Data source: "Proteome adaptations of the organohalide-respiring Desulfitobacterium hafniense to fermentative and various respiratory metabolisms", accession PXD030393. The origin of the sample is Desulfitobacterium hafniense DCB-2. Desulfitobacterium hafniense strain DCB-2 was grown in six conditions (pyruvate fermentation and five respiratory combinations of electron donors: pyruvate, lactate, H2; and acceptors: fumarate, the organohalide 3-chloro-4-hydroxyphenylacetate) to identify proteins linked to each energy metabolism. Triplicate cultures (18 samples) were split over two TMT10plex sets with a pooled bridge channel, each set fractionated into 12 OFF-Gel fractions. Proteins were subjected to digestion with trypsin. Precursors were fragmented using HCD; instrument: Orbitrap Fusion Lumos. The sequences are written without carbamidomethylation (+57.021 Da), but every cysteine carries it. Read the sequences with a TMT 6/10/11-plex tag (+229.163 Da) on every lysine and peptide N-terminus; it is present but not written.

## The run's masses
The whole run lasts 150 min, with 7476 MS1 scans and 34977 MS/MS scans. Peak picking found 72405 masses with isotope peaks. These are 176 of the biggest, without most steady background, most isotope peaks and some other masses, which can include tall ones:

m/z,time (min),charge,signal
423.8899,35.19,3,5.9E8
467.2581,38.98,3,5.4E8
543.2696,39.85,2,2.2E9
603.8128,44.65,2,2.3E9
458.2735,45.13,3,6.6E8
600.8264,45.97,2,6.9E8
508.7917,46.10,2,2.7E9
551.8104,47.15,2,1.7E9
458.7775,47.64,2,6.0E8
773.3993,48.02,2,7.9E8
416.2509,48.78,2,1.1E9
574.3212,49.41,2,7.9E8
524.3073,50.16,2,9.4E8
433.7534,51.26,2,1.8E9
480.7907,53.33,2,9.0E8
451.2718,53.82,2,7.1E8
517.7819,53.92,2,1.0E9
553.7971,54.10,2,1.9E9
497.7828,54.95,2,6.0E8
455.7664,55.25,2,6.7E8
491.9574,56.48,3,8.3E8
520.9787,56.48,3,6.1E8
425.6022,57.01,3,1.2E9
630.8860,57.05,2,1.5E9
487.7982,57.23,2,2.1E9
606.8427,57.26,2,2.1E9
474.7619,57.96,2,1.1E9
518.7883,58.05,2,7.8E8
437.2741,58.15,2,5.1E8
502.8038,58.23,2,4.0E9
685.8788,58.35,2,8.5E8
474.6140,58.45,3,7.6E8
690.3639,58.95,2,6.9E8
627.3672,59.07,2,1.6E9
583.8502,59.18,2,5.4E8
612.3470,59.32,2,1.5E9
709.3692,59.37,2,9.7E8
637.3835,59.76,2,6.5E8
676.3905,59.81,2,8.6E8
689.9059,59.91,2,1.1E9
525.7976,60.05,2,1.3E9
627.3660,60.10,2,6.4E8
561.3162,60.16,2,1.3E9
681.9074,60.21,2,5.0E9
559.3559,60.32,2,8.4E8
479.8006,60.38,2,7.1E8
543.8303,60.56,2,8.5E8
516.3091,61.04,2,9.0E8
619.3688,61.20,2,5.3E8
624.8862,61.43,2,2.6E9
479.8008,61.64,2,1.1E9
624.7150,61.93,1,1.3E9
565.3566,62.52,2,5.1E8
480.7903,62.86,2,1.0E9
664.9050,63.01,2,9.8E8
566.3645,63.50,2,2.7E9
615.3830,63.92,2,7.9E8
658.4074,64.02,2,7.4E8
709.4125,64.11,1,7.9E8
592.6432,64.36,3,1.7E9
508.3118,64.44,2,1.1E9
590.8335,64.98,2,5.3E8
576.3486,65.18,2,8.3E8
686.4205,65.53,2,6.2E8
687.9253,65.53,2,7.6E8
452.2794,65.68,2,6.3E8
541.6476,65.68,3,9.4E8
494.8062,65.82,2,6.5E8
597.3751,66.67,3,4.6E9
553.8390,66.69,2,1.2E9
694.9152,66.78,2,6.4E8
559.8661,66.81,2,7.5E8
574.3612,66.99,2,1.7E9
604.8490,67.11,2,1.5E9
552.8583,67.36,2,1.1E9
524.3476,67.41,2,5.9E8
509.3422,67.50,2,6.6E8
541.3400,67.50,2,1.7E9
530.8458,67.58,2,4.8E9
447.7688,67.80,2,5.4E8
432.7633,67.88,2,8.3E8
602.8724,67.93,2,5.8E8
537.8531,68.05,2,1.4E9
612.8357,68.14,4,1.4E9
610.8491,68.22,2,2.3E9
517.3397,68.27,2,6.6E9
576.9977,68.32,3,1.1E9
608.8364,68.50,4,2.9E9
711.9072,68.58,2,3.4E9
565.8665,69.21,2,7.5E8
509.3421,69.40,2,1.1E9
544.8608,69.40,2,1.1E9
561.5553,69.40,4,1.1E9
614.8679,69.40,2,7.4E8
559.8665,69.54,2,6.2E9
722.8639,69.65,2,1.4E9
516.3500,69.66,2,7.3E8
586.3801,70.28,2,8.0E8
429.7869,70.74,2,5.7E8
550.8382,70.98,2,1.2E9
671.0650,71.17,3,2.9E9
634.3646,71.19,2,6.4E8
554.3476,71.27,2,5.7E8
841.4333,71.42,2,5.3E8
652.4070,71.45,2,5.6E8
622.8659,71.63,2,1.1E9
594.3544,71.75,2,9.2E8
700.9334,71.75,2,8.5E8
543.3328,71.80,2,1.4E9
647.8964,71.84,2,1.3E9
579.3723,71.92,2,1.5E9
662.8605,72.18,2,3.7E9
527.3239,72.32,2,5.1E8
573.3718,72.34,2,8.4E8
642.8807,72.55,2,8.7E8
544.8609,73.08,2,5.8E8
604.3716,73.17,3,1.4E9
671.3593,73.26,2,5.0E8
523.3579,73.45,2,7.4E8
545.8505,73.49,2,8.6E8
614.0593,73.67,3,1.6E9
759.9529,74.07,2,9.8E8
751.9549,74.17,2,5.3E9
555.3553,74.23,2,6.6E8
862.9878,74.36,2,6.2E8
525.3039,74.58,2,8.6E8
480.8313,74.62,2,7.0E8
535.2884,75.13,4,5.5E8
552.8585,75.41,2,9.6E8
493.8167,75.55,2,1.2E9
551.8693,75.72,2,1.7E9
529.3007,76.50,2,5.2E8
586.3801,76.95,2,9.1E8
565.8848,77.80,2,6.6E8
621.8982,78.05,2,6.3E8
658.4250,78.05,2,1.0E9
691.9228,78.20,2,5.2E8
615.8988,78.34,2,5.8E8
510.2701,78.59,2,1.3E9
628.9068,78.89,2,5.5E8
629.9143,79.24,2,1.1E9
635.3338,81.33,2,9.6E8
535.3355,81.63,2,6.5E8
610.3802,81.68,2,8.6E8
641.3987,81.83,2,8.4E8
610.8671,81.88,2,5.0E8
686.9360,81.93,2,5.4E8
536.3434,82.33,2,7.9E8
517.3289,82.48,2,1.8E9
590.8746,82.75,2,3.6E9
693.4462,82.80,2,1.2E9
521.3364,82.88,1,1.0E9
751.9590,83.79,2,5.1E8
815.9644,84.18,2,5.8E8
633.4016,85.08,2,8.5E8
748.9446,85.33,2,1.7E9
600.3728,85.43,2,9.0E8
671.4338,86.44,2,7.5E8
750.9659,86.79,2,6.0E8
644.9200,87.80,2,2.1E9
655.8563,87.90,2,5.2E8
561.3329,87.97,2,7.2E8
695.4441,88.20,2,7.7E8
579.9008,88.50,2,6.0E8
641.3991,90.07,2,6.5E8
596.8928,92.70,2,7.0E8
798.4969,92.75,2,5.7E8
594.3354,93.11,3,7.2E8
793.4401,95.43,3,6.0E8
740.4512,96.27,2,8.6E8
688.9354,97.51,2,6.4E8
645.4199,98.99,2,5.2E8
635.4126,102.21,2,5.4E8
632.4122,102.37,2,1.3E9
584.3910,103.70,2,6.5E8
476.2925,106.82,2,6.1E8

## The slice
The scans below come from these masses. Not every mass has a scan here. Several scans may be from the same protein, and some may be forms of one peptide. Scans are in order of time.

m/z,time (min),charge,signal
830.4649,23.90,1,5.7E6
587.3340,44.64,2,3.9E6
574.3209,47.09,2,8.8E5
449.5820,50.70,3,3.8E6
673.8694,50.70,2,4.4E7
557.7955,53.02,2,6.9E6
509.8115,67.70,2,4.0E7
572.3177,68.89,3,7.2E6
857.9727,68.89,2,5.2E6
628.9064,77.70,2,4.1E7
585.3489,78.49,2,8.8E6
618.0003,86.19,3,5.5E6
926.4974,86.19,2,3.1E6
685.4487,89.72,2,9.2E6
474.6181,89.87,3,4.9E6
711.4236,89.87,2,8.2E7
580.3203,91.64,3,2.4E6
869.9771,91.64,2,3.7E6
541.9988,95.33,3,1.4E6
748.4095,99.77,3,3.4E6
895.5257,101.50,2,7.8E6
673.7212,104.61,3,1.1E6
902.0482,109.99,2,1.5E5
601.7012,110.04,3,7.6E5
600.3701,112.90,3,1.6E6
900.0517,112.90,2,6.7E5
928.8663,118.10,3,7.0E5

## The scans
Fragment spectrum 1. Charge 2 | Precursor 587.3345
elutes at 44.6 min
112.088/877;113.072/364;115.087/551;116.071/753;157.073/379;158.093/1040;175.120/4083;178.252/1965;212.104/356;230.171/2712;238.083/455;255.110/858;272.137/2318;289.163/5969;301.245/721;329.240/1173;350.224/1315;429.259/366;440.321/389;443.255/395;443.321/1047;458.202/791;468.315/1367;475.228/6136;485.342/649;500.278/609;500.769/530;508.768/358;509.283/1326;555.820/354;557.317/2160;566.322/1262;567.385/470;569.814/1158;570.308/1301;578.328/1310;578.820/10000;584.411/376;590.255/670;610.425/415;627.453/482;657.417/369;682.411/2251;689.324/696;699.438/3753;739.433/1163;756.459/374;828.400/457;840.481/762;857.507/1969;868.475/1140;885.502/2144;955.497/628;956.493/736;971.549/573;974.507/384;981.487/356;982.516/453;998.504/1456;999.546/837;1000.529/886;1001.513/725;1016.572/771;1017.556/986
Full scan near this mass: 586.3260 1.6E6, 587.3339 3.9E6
Labelled peaks: 578.820: precursor-NH3^2+ | 475.228: y4 | 289.163: y2 | 175.120: y1 | 699.438: b4 | 230.171: intact tag | 272.137: y2-NH3 | 682.411: b4-NH3 | 885.502: b6 | 857.507: a6 | 468.315: b2-NH3 | 350.224: b4^2+ | 578.328: precursor-H2O^2+ | 329.240: b1 | 739.433: b5-NH3 | 868.475: b6-NH3 | 158.093: y1-NH3 | 112.088: immonium R-NH3 | 999.546: b7 | 458.202: y4-NH3 | 301.245: a1 | 689.324: y6 | 590.255: y5 | 485.342: b2 | 500.278: b7^2+ | 971.549: a7 | 567.385: b3-NH3 | 828.400: y7-NH3 | 982.516: b7-NH3 | 443.255: b6^2+ | 584.411: b3 | 756.459: b5
Ranking:
1. VRVDGENR [99%]

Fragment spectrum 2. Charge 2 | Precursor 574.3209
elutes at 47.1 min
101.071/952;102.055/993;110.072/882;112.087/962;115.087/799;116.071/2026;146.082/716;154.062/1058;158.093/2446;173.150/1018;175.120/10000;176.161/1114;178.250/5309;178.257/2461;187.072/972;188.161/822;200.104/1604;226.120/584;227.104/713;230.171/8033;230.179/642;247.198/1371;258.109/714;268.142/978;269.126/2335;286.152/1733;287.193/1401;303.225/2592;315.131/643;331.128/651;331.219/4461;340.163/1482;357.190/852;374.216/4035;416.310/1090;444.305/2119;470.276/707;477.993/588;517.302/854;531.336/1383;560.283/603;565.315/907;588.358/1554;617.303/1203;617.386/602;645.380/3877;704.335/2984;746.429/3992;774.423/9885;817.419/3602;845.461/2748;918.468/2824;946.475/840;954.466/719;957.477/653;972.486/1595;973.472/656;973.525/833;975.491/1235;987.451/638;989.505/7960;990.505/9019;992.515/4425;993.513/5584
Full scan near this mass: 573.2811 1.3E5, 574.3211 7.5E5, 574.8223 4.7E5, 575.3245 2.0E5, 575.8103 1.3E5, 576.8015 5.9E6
Labelled peaks: 175.120: y1 | 774.423: b6 | 230.171: intact tag | 331.219: b1 | 374.216: y3 | 746.429: a6 | 645.380: b5 | 817.419: y8 | 704.335: y7 | 845.461: b7 | 303.225: a1 | 158.093: y1-NH3 | 444.305: b2 | 286.152: y2-NH3 | 200.104: int AQ | 588.358: b4 | 531.336: b3 | 617.303: y6 | 416.310: a2 | 102.055: immonium E | 187.072: int GE | 112.087: immonium R-NH3 | 101.071: immonium Q | 565.315: precursor-H2O^2+ | 357.190: y3-NH3 | 973.525: b8 | 258.109: int GEA | 331.128: int SGGE | 315.131: int GGEA | 560.283: y5 | 617.386: a5
Ranking:
1. TLSGGEAQR [99%]

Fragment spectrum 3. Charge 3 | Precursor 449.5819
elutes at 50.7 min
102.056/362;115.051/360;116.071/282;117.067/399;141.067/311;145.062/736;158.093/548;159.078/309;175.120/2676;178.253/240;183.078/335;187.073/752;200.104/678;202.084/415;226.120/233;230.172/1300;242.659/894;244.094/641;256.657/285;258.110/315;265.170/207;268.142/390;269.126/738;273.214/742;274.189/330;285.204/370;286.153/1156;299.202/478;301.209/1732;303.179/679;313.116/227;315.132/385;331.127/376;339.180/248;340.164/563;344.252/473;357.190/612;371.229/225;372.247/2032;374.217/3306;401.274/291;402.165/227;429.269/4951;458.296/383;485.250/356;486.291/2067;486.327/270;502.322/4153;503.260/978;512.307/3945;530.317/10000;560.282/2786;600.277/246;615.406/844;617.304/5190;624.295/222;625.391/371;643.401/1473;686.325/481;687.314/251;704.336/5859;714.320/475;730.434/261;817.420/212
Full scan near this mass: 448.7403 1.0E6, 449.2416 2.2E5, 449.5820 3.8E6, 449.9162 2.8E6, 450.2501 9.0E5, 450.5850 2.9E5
Against scan 2, this peptide measures about 199.10 Da heavier. Shared peaks include that scan's y1, y3, y5, y6, y7 and y8. Shifted by that mass: scan 2's b1 to 530.317 (b4 here), b2 to 643.401 (b5 here), b3 to 730.434 (b6 here).
Labelled peaks: 530.317: b4 | 704.336: y7 | 617.304: y6 | 429.269: b3 | 502.322: a4 | 512.307: b4-H2O | 374.217: y3 | 560.282: y5 | 175.120: y1 | 372.247: b2 | 301.209: b1 | 643.401: b5 | 230.172: intact tag | 286.153: y2-NH3 | 503.260: y4 | 615.406: a5 | 187.073: int GE | 273.214: a1 | 145.062: int SG | 303.179: y2 | 200.104: int AQ | 244.094: int GGE | 357.190: y3-NH3 | 158.093: y1-NH3 | 686.325: y7-H2O | 344.252: a2 | 202.084: int SGG | 117.067: int SG-CO | 315.132: int GGEA | 331.127: int SGGE | 625.391: b5-H2O | 102.056: immonium E | 115.051: int GG | 485.250: y4-H2O | 258.110: int GEA | 141.067: int GT-H2O | 159.078: int GT | 401.274: a3 | 730.434: b6 | 687.314: y7-NH3 | 600.277: y6-NH3 | 817.420: y8
Ranking:
1. AAGTLSGGEAQR [99%]

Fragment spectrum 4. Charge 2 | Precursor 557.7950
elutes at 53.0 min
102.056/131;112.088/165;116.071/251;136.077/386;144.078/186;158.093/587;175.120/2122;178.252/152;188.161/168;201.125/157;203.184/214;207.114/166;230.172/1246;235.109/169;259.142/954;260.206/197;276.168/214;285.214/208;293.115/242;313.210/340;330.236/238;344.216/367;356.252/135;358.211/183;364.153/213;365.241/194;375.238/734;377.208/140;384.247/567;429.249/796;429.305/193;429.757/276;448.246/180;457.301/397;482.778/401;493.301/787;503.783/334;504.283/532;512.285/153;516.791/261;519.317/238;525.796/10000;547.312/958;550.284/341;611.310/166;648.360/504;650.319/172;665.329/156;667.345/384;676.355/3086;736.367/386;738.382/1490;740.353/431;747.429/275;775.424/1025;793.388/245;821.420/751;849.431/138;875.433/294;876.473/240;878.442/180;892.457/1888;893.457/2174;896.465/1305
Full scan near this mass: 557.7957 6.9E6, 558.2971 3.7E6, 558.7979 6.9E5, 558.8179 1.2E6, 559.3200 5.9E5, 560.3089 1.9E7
Labelled peaks: 525.796: precursor-CH4SO^2+ | 676.355: b4-CH4SO | 175.120: y1 | 738.382: y6 | 230.172: intact tag | 775.424: b5-CH4SO | 547.312: b3-CH4SO | 259.142: y2-NH3 | 821.420: b5-H2O | 375.238: y3 | 158.093: y1-NH3 | 384.247: b2-CH4SO | 504.283: y4 | 740.353: b4 | 136.077: immonium Y | 667.345: y5 | 876.473: b6-CH4SO | 276.168: y2 | 364.153: int AYE | 358.211: y3-NH3 | 448.246: b2 | 650.319: y5-NH3 | 611.310: b3 | 112.088: immonium R-NH3 | 377.208: b1 | 102.056: immonium E
Ranking:
1. M[Oxidation]AYEVTR [99%]

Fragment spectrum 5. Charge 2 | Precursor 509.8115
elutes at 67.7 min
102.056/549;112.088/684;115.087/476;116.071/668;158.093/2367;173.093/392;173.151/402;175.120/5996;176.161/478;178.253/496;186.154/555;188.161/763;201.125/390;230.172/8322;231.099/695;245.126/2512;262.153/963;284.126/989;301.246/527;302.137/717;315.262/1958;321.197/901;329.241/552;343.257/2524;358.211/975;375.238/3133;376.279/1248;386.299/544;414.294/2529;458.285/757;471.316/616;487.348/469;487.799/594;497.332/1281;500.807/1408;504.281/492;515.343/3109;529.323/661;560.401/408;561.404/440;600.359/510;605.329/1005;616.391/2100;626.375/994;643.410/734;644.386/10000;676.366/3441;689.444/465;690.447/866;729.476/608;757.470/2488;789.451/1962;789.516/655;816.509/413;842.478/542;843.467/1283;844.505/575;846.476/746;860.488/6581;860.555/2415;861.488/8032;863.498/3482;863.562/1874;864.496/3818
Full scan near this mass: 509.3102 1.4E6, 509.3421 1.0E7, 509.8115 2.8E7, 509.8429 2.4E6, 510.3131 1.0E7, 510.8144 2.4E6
Labelled peaks: 644.386: b4 | 230.172: intact tag | 175.120: y1 | 676.366: y6 | 375.238: y3 | 515.343: b3 | 414.294: b2 | 343.257: b1 | 245.126: y2-NH3 | 757.470: b5 | 158.093: y1-NH3 | 616.391: a4 | 315.262: a1 | 500.807: precursor-H2O^2+ | 497.332: b3-H2O | 605.329: y5 | 626.375: b4-H2O | 284.126: int ATE-H2O | 358.211: y3-NH3 | 262.153: y2 | 302.137: int ATE | 231.099: int TE | 112.088: immonium R-NH3 | 729.476: a5 | 844.505: b6 | 102.056: immonium E | 386.299: a2 | 504.281: y4 | 487.348: a3 | 816.509: a6 | 173.093: int AT | 201.125: int LS
Ranking:
1. LATELSR [99%]

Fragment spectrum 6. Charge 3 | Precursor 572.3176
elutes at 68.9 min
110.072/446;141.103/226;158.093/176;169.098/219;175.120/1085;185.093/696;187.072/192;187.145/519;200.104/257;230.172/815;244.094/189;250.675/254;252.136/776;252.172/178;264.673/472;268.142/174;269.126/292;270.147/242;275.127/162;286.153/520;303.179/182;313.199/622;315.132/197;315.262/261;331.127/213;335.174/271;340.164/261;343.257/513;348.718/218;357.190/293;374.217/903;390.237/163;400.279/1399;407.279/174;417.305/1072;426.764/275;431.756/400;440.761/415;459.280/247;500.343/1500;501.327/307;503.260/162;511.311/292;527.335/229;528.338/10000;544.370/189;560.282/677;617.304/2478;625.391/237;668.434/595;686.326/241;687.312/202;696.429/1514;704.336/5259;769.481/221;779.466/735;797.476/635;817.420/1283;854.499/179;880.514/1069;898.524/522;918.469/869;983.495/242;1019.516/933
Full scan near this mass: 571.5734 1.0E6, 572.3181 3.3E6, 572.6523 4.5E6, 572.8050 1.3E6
Compared with scan 2, the neutral mass is about 567.30 Da heavier. Recurring here: that scan's y1, y3, y5, y6, y7 and y8. Moved by the same mass: scan 2's b1 to 898.524 (b7 here).
Labelled peaks: 528.338: b3 | 704.336: y7 | 617.304: y6 | 696.429: b5 | 500.343: a3 | 400.279: b2 | 817.420: y8 | 175.120: y1 | 880.514: b7-H2O | 1019.516: y10 | 374.217: y3 | 918.469: y9 | 230.172: intact tag | 252.136: y4^2+ | 779.466: b6-H2O | 560.282: y5 | 797.476: b6 | 668.434: a5 | 898.524: b7 | 286.153: y2-NH3 | 343.257: b1 | 357.190: y3-NH3 | 511.311: b3-NH3 | 315.262: a1 | 200.104: int AQ | 270.147: int PAT | 686.326: y7-H2O | 625.391: b4 | 141.103: int PA-CO | 769.481: a6 | 169.098: int PA | 331.127: int SGGE | 687.312: y7-NH3 | 315.132: int GGEA | 187.072: int GE | 244.094: int GGE | 303.179: y2 | 158.093: y1-NH3 | 503.260: y4
Ranking:
1. LGQPATTLSGGEAQR [99%]

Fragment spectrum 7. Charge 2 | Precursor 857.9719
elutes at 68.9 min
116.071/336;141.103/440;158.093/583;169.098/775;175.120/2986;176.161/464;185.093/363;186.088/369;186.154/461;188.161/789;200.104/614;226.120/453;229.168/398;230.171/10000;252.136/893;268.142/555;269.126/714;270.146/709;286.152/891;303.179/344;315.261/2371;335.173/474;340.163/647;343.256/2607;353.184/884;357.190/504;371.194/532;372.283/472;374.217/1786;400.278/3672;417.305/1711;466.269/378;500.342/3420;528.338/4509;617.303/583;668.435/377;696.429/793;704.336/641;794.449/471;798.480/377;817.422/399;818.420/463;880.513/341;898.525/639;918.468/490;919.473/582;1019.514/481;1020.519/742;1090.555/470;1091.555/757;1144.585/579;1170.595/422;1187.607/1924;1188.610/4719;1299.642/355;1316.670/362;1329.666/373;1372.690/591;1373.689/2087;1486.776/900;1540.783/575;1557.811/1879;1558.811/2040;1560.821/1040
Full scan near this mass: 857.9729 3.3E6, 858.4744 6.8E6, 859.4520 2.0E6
Same neutral mass as scan 6, in a different charge state and at about the same time. The peaks in common include that scan's y1, y2, y3, y6, y7, y8, y9 and y10.
Labelled peaks: 230.171: intact tag | 528.338: b3 | 400.278: b2 | 500.342: a3 | 175.120: y1 | 343.256: b1 | 315.261: a1 | 1187.607: y12 | 374.217: y3 | 252.136: int PAT-H2O | 286.152: y2-NH3 | 696.429: b5 | 169.098: int PA | 270.146: int PAT | 704.336: y7 | 898.525: b7 | 200.104: int AQ | 1372.690: y14 | 158.093: y1-NH3 | 617.303: y6 | 371.194: int PATT | 357.190: y3-NH3 | 918.468: y9 | 1019.514: y10 | 372.283: a2 | 1090.555: y11 | 226.120: int QP | 141.103: int PA-CO | 817.422: y8 | 668.435: a5 | 186.088: int GQ | 303.179: y2 | 880.513: b7-H2O
Ranking:
1. LGQPATTLSGGEAQR [99%]

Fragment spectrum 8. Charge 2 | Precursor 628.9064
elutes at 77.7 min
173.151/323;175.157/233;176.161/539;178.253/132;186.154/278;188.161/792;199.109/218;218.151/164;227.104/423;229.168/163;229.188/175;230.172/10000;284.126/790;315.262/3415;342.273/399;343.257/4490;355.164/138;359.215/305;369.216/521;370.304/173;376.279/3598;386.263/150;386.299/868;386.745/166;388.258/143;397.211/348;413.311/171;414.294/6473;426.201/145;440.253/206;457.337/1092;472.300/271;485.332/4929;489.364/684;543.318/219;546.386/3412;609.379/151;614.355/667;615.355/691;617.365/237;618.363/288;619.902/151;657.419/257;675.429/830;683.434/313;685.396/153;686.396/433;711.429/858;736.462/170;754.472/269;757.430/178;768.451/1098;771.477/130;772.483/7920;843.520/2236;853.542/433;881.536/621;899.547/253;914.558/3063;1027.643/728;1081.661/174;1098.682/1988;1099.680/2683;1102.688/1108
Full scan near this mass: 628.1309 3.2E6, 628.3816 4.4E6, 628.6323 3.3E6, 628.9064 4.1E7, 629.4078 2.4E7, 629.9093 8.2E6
Labelled peaks: 230.172: intact tag | 772.483: y5 | 414.294: b2 | 485.332: b3 | 343.257: b1 | 376.279: y1 | 315.262: a1 | 546.386: y3 | 914.558: y7 | 843.520: y6 | 768.451: b6 | 457.337: a3 | 386.299: a2 | 711.429: b5 | 675.429: y4 | 284.126: int PEG | 489.364: y2 | 881.536: b7 | 853.542: a7 | 227.104: int PE | 397.211: int PEGI | 683.434: a5 | 754.472: y5-H2O | 657.419: y4-H2O | 199.109: int PE-CO | 386.745: y5^2+ | 619.902: precursor-H2O^2+ | 355.164: int APEG
Ranking:
1. IAAPEGIK [95%]

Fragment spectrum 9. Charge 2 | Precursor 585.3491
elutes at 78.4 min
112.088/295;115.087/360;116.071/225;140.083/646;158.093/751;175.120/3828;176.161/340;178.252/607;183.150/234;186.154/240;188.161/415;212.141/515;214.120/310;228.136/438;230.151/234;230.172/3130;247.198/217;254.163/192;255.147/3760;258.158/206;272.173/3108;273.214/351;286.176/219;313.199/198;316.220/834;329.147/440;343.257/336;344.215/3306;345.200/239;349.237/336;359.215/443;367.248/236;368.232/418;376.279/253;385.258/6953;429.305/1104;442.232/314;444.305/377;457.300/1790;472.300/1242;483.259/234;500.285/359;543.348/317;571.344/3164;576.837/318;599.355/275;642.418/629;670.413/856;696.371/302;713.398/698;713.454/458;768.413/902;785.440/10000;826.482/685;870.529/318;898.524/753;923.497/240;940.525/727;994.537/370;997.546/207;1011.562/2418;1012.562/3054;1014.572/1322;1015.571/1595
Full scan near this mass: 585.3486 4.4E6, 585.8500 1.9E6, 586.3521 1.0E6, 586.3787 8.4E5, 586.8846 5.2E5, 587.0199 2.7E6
Labelled peaks: 785.440: b5 | 385.258: y3 | 175.120: y1 | 255.147: y2-NH3 | 344.215: b1 | 571.344: b3 | 230.172: intact tag | 272.173: y2 | 457.300: b2 | 429.305: a2 | 768.413: b5-NH3 | 670.413: b4 | 316.220: a1 | 898.524: b6 | 158.093: y1-NH3 | 713.398: y6 | 826.482: y7 | 642.418: a4 | 329.147: int NVD | 228.136: int IN | 368.232: y3-NH3 | 500.285: y4 | 576.837: precursor-NH3^2+ | 870.529: a6 | 543.348: a3 | 442.232: int INVD | 214.120: int NV | 696.371: y6-NH3 | 112.088: immonium R-NH3 | 599.355: y5 | 367.248: y3-H2O | 483.259: y4-NH3 | 254.163: y2-H2O
Ranking:
1. NINVDIPR [99%]

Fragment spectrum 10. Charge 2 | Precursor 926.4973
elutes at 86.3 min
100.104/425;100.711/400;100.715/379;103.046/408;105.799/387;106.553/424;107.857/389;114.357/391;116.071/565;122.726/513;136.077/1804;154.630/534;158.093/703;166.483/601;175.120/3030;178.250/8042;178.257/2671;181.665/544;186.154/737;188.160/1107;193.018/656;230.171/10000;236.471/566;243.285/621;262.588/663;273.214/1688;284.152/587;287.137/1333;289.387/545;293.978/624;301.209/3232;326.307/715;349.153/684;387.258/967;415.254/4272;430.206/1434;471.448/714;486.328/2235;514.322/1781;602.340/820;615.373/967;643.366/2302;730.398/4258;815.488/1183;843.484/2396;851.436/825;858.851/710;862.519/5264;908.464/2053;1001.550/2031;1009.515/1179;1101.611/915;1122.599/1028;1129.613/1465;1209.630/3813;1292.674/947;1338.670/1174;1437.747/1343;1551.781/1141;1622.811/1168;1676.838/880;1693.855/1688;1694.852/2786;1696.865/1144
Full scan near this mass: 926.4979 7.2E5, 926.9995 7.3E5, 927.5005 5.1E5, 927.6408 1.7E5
Labelled peaks: 230.171: intact tag | 415.254: b2 | 730.398: b5 | 1209.630: y11 | 301.209: b1 | 175.120: y1 | 843.484: b6 | 643.366: b4 | 486.328: a3 | 908.464: y8 | 1001.550: b8 | 136.077: immonium Y | 514.322: b3 | 273.214: a1 | 1129.613: b9 | 430.206: y4-NH3 | 1437.747: y13 | 287.137: int TGQ | 815.488: a6 | 1009.515: y9 | 1338.670: y12 | 1551.781: y14 | 1122.599: y10 | 615.373: a4 | 387.258: a2 | 1292.674: b10 | 1101.611: a9 | 851.436: y7 | 158.093: y1-NH3 | 349.153: int GQY
Ranking:
1. ANVESITGQYLNGTR [99%]

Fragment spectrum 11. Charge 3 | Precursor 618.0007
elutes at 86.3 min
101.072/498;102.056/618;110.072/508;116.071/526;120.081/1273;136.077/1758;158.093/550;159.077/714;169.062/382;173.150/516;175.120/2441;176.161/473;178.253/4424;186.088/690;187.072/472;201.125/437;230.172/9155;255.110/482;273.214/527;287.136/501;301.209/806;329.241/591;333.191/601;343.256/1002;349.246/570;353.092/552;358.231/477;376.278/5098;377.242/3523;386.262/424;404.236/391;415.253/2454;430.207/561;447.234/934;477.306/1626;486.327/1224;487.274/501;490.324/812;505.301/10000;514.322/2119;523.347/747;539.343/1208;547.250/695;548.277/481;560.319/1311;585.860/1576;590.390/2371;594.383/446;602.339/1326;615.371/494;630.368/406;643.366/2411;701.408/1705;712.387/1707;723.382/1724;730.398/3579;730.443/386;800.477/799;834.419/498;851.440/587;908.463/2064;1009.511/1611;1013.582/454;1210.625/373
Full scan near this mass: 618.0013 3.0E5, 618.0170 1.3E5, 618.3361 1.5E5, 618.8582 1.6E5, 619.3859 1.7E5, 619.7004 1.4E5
The same neutral mass as scan 10, at another charge and at about the same time. Recurring here: that scan's b2, b3, b4, b5, y1, y7, y8 and y9.
Labelled peaks: 230.172: intact tag | 730.398: b5 | 415.253: b2 | 175.120: y1 | 643.366: b4 | 514.322: b3 | 908.463: y8 | 136.077: immonium Y | 723.382: y6 | 712.387: b5-H2O | 1009.511: y9 | 560.319: y5 | 486.327: a3 | 447.234: y4 | 301.209: b1 | 102.056: immonium E | 333.191: y3 | 851.440: y7 | 430.207: y4-NH3 | 158.093: y1-NH3 | 273.214: a1 | 287.136: int TGQ | 101.072: immonium Q | 834.419: y7-NH3 | 615.371: a4
Ranking:
1. ANVESITGQYLNGTR [99%]

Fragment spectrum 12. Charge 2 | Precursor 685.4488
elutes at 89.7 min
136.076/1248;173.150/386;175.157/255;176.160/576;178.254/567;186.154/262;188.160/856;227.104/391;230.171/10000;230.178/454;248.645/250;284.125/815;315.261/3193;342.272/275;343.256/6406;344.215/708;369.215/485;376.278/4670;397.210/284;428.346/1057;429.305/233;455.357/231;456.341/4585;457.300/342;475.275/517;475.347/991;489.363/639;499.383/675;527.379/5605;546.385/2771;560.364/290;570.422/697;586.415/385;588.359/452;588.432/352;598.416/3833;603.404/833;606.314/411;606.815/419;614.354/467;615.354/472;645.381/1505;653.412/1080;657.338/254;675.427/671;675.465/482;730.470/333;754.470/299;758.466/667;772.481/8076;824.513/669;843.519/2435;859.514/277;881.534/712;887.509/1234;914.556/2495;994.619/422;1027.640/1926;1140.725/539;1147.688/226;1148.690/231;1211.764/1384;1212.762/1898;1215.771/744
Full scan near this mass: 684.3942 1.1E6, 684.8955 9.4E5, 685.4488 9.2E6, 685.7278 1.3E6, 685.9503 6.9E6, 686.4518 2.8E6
Compared with scan 8, the neutral mass is about 113.08 Da heavier. Recurring here: scan 8's b1, y1, y2, y3, y4, y5, y6 and y7. Shifted by that mass: scan 8's b2 to 527.379 (b3 here), b3 to 598.416 (b4 here), b5 to 824.513 (b6 here), b6 to 881.534 (b7 here), b7 to 994.619 (b8 here).
Labelled peaks: 230.171: intact tag | 772.481: y5 | 343.256: b1 | 527.379: b3 | 376.278: y1 | 456.341: b2 | 598.416: b4 | 315.261: a1 | 546.385: y3 | 914.556: y7 | 843.519: y6 | 1027.640: y8 | 428.346: a2 | 284.125: int PEG | 881.534: b7 | 570.422: a4 | 499.383: a3 | 675.427: y4 | 824.513: b6 | 489.363: y2 | 994.619: b8 | 227.104: int PE | 754.470: y5-H2O | 397.210: int PEGI
Ranking:
1. LIAAPEGIK [99%]

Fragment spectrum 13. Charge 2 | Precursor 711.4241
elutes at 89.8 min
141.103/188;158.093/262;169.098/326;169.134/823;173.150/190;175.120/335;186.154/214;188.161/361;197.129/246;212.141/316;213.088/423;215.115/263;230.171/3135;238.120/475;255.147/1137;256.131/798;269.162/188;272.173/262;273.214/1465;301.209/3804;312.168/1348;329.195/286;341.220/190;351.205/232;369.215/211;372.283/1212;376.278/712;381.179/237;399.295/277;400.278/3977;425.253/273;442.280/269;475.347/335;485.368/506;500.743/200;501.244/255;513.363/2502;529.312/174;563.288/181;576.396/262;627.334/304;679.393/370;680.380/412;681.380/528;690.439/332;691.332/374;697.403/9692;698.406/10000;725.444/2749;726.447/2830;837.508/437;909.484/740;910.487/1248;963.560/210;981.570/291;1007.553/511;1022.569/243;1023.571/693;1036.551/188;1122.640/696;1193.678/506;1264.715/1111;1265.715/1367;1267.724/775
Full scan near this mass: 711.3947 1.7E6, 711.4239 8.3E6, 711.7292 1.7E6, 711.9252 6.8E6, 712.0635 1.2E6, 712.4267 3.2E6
Labelled peaks: 697.403: y7 | 400.278: b2 | 301.209: b1 | 230.171: intact tag | 725.444: b5 | 513.363: b3 | 273.214: a1 | 312.168: y3-NH3 | 372.283: a2 | 255.147: y2-NH3 | 256.131: int PAS | 909.484: y9 | 485.368: a3 | 238.120: int PAS-H2O | 213.088: int PD | 680.380: y7-NH3 | 679.393: y7-H2O | 175.120: y1 | 169.098: int PA | 329.195: y3 | 425.253: y4-NH3 | 442.280: y4 | 158.093: y1-NH3 | 272.173: y2 | 1022.569: y10 | 381.179: int PDPA | 369.215: int PASL | 141.103: int PA-CO | 529.312: y5
Ranking:
1. AVLPDPASLGPR [99%]

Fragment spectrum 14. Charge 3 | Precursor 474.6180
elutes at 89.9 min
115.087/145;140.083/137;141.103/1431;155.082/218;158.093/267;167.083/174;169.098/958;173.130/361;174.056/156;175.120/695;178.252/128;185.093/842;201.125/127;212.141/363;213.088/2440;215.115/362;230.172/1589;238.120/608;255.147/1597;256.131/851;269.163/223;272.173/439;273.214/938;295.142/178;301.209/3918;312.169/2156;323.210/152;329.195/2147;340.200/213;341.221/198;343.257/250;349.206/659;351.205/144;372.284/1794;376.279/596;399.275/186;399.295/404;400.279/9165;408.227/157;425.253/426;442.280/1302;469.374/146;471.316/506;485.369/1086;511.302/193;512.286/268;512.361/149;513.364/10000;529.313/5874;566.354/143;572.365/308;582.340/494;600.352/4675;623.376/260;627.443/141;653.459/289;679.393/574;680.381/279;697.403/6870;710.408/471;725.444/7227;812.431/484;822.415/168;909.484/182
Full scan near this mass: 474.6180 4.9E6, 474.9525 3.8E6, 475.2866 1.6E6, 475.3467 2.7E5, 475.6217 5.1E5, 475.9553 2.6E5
Same neutral mass as scan 13, in a different charge state and at about the same time. Recurring here: that scan's b5, y1, y2, y3, y4, y5, y7 and y9.
Labelled peaks: 513.364: b3 | 400.279: b2 | 725.444: b5 | 697.403: y7 | 529.313: y5 | 600.352: y6 | 301.209: b1 | 213.088: int PD | 312.169: y3-NH3 | 329.195: y3 | 372.284: a2 | 255.147: y2-NH3 | 230.172: intact tag | 141.103: int PA-CO | 442.280: y4 | 485.369: a3 | 169.098: int PA | 273.214: a1 | 256.131: int PAS | 185.093: int PD-CO | 175.120: y1 | 349.206: y7^2+ | 238.120: int PAS-H2O | 679.393: y7-H2O | 582.340: y6-H2O | 812.431: y8 | 272.173: y2 | 425.253: y4-NH3 | 173.130: int SL-CO | 680.381: y7-NH3 | 512.286: y5-NH3 | 158.093: y1-NH3 | 155.082: int GP | 340.200: y7-H2O^2+ | 511.302: y5-H2O | 909.484: y9 | 201.125: int SL
Ranking:
1. AVLPDPASLGPR [99%]

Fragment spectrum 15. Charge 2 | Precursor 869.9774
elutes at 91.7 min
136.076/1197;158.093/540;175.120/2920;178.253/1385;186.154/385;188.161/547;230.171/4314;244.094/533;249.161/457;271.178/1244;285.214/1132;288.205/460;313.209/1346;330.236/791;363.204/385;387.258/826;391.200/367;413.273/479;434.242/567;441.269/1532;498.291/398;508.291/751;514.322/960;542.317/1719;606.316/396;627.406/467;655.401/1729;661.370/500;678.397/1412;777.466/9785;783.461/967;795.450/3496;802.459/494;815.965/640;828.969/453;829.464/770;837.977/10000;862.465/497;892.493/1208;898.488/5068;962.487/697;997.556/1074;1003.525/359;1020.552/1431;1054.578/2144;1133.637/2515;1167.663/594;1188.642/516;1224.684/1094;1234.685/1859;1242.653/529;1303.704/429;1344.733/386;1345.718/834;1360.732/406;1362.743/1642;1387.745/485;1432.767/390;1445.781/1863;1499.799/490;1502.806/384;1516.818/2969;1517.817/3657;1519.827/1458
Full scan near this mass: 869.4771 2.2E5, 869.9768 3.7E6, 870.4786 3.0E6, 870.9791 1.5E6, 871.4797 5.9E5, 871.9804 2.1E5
Labelled peaks: 837.977: precursor-CH4SO^2+ | 777.466: y7 | 898.488: b6-CH4SO | 230.171: intact tag | 175.120: y1 | 1133.637: y10 | 1054.578: b8-CH4SO | 1234.685: y11 | 655.401: b4-CH4SO | 542.317: b3-CH4SO | 1362.743: y12 | 441.269: b2-CH4SO | 1020.552: y9 | 678.397: y6 | 271.178: y2-NH3 | 892.493: y8 | 136.076: immonium Y | 1224.684: b10-CH4SO | 997.556: b7-CH4SO | 783.461: b5-CH4SO | 1345.718: y12-NH3 | 508.291: y4 | 962.487: b6 | 1167.663: b9-CH4SO | 434.242: y3-NH3 | 158.093: y1-NH3 | 661.370: y6-NH3 | 1387.745: b11-CH4SO | 288.205: y2 | 606.316: b3 | 1344.733: y12-H2O | 391.200: int GLGY | 1003.525: y9-NH3
Ranking:
1. M[Oxidation]QTLQDVGLGYIR [99%]

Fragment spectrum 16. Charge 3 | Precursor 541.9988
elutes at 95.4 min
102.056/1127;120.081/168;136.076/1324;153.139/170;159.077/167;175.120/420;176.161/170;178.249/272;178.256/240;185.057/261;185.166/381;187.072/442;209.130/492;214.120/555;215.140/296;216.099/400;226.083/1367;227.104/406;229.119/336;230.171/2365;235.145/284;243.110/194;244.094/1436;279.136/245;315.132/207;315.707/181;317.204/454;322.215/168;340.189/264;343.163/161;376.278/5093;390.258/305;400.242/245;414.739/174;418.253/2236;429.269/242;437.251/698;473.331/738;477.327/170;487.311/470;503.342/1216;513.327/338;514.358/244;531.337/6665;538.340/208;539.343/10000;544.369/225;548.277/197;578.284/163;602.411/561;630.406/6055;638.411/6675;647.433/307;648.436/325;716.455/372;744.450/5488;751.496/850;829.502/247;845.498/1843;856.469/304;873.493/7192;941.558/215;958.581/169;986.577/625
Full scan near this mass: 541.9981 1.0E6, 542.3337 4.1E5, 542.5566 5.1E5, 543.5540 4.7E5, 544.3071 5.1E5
Labelled peaks: 539.343: y2 | 873.493: b6 | 638.411: y3 | 531.337: b3 | 630.406: b4 | 744.450: b5 | 376.278: y1 | 230.171: intact tag | 418.253: b2 | 845.498: a6 | 244.094: int NE | 226.083: int NE-H2O | 136.076: immonium Y | 503.342: a3 | 102.056: immonium E | 751.496: y4 | 986.577: b7 | 602.411: a4 | 214.120: int VN | 317.204: b1 | 216.099: int NE-CO | 716.455: a5 | 513.327: b3-H2O | 390.258: a2 | 856.469: b6-NH3 | 215.140: int TL | 400.242: b2-H2O | 958.581: a7 | 343.163: int VNE
Ranking:
1. STLVNEIVYK [99%]

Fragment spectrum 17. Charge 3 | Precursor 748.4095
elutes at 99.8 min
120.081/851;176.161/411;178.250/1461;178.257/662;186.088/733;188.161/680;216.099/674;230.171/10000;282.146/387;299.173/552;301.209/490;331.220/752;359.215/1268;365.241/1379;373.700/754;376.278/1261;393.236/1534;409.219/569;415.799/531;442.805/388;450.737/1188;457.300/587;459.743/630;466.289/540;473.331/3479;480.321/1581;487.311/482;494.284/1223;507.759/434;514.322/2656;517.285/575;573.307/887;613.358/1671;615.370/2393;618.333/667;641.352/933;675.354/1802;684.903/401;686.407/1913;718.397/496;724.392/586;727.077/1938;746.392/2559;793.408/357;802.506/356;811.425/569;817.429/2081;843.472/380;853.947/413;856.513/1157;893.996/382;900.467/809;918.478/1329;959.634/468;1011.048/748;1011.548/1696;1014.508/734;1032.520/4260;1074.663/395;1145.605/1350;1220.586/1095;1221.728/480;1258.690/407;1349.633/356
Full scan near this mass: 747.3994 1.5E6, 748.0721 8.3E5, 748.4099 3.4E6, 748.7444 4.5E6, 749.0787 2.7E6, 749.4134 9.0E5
Labelled peaks: 230.171: intact tag | 473.331: y2 | 727.077: precursor-CH4SO^3+ | 613.358: a3 | 480.321: y4^2+ | 393.236: b1 | 365.241: a1 | 376.278: y1 | 494.284: b2 | 1220.586: b8-CH4SO | 641.352: b3 | 120.081: immonium F | 724.392: b4-CH4SO | 811.425: b5-CH4SO | 466.289: a2 | 415.799: y3^2+ | 1221.728: y6 | 959.634: y4 | 684.903: y7^2+ | 1074.663: y5 | 1349.633: b9-CH4SO
Ranking:
1. YTFM[Oxidation]SFFDEKPK [99%]

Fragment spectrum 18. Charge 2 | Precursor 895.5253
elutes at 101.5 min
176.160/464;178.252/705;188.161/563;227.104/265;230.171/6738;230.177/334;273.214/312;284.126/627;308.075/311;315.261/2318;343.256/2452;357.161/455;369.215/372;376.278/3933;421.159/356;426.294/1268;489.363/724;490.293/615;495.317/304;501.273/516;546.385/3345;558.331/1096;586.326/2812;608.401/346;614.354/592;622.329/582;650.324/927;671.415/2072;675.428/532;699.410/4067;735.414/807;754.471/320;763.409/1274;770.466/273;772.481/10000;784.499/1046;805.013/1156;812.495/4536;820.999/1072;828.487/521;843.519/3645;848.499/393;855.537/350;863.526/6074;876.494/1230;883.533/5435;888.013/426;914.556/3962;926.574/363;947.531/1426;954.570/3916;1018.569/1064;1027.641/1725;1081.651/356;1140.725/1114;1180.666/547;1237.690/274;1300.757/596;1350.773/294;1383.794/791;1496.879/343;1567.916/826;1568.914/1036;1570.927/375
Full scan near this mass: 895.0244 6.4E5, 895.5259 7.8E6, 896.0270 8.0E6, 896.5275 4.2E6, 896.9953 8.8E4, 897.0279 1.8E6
Compared with scan 12, this peptide measures about 420.15 Da heavier. Shared peaks include scan 12's y1, y2, y3, y4, y5, y6, y7 and y8. Moved by the same mass: scan 12's b2 to 876.494 (b5 here), b3 to 947.531 (b6 here), b4 to 1018.569 (b7 here).
Labelled peaks: 772.481: y5 | 230.171: intact tag | 863.526: precursor-CH4SO^2+ | 883.533: b6-CH4SO | 812.495: b5-CH4SO | 699.410: b4-CH4SO | 914.556: y7 | 376.278: y1 | 954.570: b7-CH4SO | 843.519: y6 | 546.385: y3 | 586.326: b3-CH4SO | 343.256: b1 | 315.261: a1 | 1027.641: y8 | 947.531: b6 | 763.409: b4 | 426.294: b2-CH4SO | 876.494: b5 | 1140.725: y9 | 1018.569: b7 | 650.324: b3 | 735.414: a4 | 1383.794: y11-CH4SO | 489.363: y2 | 284.126: int PEG | 490.293: b2 | 1300.757: y10 | 622.329: a3 | 1180.666: b9-CH4SO | 675.428: y4 | 848.499: a5 | 421.159: int M[Oxidation]CL | 754.471: y5-H2O | 308.075: int M[Oxidation]C | 1350.773: b11-CH4SO | 1237.690: b10-CH4SO | 227.104: int PE
Ranking:
1. LM[Oxidation]CLIAAPEGIK [99%]

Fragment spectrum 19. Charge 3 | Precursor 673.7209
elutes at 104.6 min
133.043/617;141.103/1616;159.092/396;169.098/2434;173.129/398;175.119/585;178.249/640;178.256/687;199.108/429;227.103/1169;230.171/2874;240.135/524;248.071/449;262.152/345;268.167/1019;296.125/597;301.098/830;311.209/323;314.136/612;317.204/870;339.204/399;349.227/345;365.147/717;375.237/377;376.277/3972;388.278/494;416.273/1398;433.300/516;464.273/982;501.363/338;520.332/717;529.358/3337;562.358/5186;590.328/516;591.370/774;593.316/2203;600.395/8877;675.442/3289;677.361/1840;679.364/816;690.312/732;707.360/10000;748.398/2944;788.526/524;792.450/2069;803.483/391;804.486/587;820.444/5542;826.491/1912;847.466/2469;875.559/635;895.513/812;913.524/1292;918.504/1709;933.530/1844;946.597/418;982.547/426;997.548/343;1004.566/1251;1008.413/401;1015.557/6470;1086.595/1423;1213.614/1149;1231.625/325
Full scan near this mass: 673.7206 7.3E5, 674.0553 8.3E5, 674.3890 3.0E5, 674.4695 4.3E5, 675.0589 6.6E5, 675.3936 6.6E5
Labelled peaks: 600.395: b4 | 562.358: y2 | 376.277: y1 | 529.358: b3 | 675.442: y3 | 230.171: intact tag | 826.491: b6 | 416.273: b2 | 913.524: b7 | 1213.614: b10-H2O | 317.204: b1 | 895.513: b7-H2O | 875.559: y5 | 133.043: immonium C(cam) | 314.136: int PES | 296.125: int PES-H2O | 788.526: y4 | 388.278: a2 | 946.597: y6 | 159.092: immonium W | 501.363: a3 | 1231.625: b10
Ranking:
1. SVIAPESCASILWK [99%]

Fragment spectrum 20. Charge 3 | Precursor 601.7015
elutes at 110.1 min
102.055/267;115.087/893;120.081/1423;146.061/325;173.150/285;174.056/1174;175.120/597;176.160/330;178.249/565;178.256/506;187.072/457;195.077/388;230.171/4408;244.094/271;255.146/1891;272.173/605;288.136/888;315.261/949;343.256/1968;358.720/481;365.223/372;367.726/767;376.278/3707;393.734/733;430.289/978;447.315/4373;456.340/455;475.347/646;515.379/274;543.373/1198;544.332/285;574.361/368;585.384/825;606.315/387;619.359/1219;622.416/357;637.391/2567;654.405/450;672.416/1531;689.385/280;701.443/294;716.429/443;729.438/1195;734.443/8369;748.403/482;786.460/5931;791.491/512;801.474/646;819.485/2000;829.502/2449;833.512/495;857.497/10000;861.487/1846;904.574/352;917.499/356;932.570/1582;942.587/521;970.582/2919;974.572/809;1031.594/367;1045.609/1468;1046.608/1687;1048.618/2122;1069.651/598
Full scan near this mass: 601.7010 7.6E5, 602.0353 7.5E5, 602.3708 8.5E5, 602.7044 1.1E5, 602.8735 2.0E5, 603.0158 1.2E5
Labelled peaks: 857.497: b7 | 734.443: y4 | 786.460: b6 | 230.171: intact tag | 447.315: y2 | 376.278: y1 | 970.582: b8 | 637.391: y3 | 829.502: a7 | 343.256: b1 | 543.373: b3 | 729.438: b5 | 430.289: b2 | 315.261: a1 | 288.136: int PW[Trp->Kynurenin] | 367.726: y4^2+ | 1069.651: b9 | 942.587: a8 | 833.512: y5 | 187.072: int GE | 716.429: y4-H2O | 701.443: a5 | 515.379: a3 | 244.094: int GEG | 102.055: immonium E
Ranking:
1. LSLGEGAIVPW[Trp->Kynurenin]AK [85%]

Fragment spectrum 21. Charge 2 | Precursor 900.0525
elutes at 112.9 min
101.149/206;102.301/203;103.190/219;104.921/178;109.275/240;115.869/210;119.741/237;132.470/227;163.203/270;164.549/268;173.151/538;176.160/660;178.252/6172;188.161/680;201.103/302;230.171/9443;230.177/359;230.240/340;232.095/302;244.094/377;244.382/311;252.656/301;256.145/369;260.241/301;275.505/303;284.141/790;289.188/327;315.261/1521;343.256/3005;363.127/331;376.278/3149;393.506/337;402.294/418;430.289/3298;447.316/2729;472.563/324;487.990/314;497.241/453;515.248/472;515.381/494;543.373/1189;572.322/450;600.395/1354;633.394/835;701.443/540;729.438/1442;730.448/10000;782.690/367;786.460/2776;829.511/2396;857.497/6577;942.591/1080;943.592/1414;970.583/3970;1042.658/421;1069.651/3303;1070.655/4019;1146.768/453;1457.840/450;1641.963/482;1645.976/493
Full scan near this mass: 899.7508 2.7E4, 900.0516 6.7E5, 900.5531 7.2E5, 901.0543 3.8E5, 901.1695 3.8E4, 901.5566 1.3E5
Against scan 20, this peptide measures about 3.99 Da lighter. The peaks in common include scan 20's b3, b5, b6, b7, b8, b9, y1 and y2. Moved by the same mass: that scan's y3 to 633.394, y4 to 730.448, y5 to 829.511.
Labelled peaks: 730.448: y4 | 230.171: intact tag | 857.497: b7 | 1070.655: y8 | 970.583: b8 | 1069.651: b9 | 430.289: b2 | 376.278: y1 | 343.256: b1 | 786.460: b6 | 447.316: y2 | 829.511: y5 | 315.261: a1 | 729.438: b5 | 600.395: b4 | 543.373: b3 | 942.591: a8 | 633.394: y3 | 284.141: int PW | 701.443: a5 | 515.381: a3 | 402.294: a2 | 244.094: int GEG | 256.145: int PW-CO
Ranking:
1. LSLGEGAIVPWAK [99%]

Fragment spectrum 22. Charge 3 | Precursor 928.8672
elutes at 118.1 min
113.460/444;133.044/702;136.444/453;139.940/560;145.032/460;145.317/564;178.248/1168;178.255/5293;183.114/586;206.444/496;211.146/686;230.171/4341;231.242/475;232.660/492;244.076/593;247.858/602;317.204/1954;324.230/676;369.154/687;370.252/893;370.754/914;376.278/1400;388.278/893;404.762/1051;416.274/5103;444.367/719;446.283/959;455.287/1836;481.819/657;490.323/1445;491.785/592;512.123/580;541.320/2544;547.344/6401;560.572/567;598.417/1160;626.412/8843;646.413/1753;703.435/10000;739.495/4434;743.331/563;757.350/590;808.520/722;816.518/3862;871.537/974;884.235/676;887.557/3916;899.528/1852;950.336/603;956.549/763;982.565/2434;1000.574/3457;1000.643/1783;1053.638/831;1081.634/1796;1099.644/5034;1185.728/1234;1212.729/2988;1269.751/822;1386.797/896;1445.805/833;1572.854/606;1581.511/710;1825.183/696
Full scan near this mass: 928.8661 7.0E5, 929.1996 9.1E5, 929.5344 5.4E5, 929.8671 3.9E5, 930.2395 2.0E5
Labelled peaks: 703.435: y5 | 626.412: b4 | 547.344: y3 | 416.274: b2 | 1099.644: b8 | 739.495: b5 | 230.171: intact tag | 887.557: y7 | 816.518: y6 | 1000.574: b7 | 1212.729: b9 | 982.565: b7-H2O | 317.204: b1 | 899.528: b6 | 1081.634: b8-H2O | 1000.643: y8 | 646.413: y4 | 490.323: y2 | 376.278: y1 | 1185.728: y11 | 598.417: a4 | 871.537: a6 | 1386.797: y14 | 388.278: a2 | 1269.751: b10 | 133.044: immonium C(cam) | 211.146: int PI | 324.230: int PII | 1572.854: y16
Ranking:
1. SVPIICTVIGEGGSGGALALGVGNK [99%]

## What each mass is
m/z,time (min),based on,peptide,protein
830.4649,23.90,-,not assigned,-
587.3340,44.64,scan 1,VRVDGENR,uvrA
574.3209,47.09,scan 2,TLSGGEAQR,uvrA
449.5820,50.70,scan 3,AAGTLSGGEAQR,uvrA
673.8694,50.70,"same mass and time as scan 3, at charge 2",AAGTLSGGEAQR,uvrA
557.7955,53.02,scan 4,M[Oxidation]AYEVTR,upp
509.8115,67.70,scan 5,LATELSR,uvrA
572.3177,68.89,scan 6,LGQPATTLSGGEAQR,uvrA
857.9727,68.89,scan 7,LGQPATTLSGGEAQR,uvrA
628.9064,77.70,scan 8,IAAPEGIK,upp
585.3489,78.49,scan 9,NINVDIPR,uvrA
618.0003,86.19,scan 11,ANVESITGQYLNGTR,uvrA
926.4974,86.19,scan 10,ANVESITGQYLNGTR,uvrA
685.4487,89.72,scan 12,LIAAPEGIK,upp
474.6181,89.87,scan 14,AVLPDPASLGPR,Saccharopine dehydrogenase (B8FP80)
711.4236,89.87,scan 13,AVLPDPASLGPR,Saccharopine dehydrogenase (B8FP80)
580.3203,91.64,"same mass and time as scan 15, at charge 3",M[Oxidation]QTLQDVGLGYIR,uvrA
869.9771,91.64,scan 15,M[Oxidation]QTLQDVGLGYIR,uvrA
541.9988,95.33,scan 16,STLVNEIVYK,uvrA
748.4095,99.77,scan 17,YTFM[Oxidation]SFFDEKPK,uvrA
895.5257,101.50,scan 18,LM[Oxidation]CLIAAPEGIK,upp
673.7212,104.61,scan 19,SVIAPESCASILWK,accA
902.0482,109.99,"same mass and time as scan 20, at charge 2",LSLGEGAIVPW[Trp->Kynurenin]AK,uvrA
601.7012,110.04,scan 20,LSLGEGAIVPW[Trp->Kynurenin]AK,uvrA
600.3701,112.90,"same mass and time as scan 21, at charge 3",LSLGEGAIVPWAK,uvrA
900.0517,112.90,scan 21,LSLGEGAIVPWAK,uvrA
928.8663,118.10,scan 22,SVPIICTVIGEGGSGGALALGVGNK,accA

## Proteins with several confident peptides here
- Scans 1, 2, 3, 5, 6, 7, 9, 10, 11, 15, 16, 17, 20 and 21: 11 peptides of UvrABC system protein A (uvrA, B8FYX7). These scans cover residues 18-25, 179-186, 299-311, 357-368, 483-494, 582-596, 646-655, 809-836 and 839-845 of its 940 residues.
- Scans 4, 8, 12 and 18: 4 peptides of Uracil phosphoribosyltransferase (upp, B8FZ68). These scans cover residues 40-46 and 157-168 of its 209 residues.
- Scans 19 and 22: 2 peptides of Acetyl-coenzyme A carboxylase carboxyl transferase subunit alpha (accA, B8FTK8). These scans cover residues 188-212 and 222-235 of its 319 residues.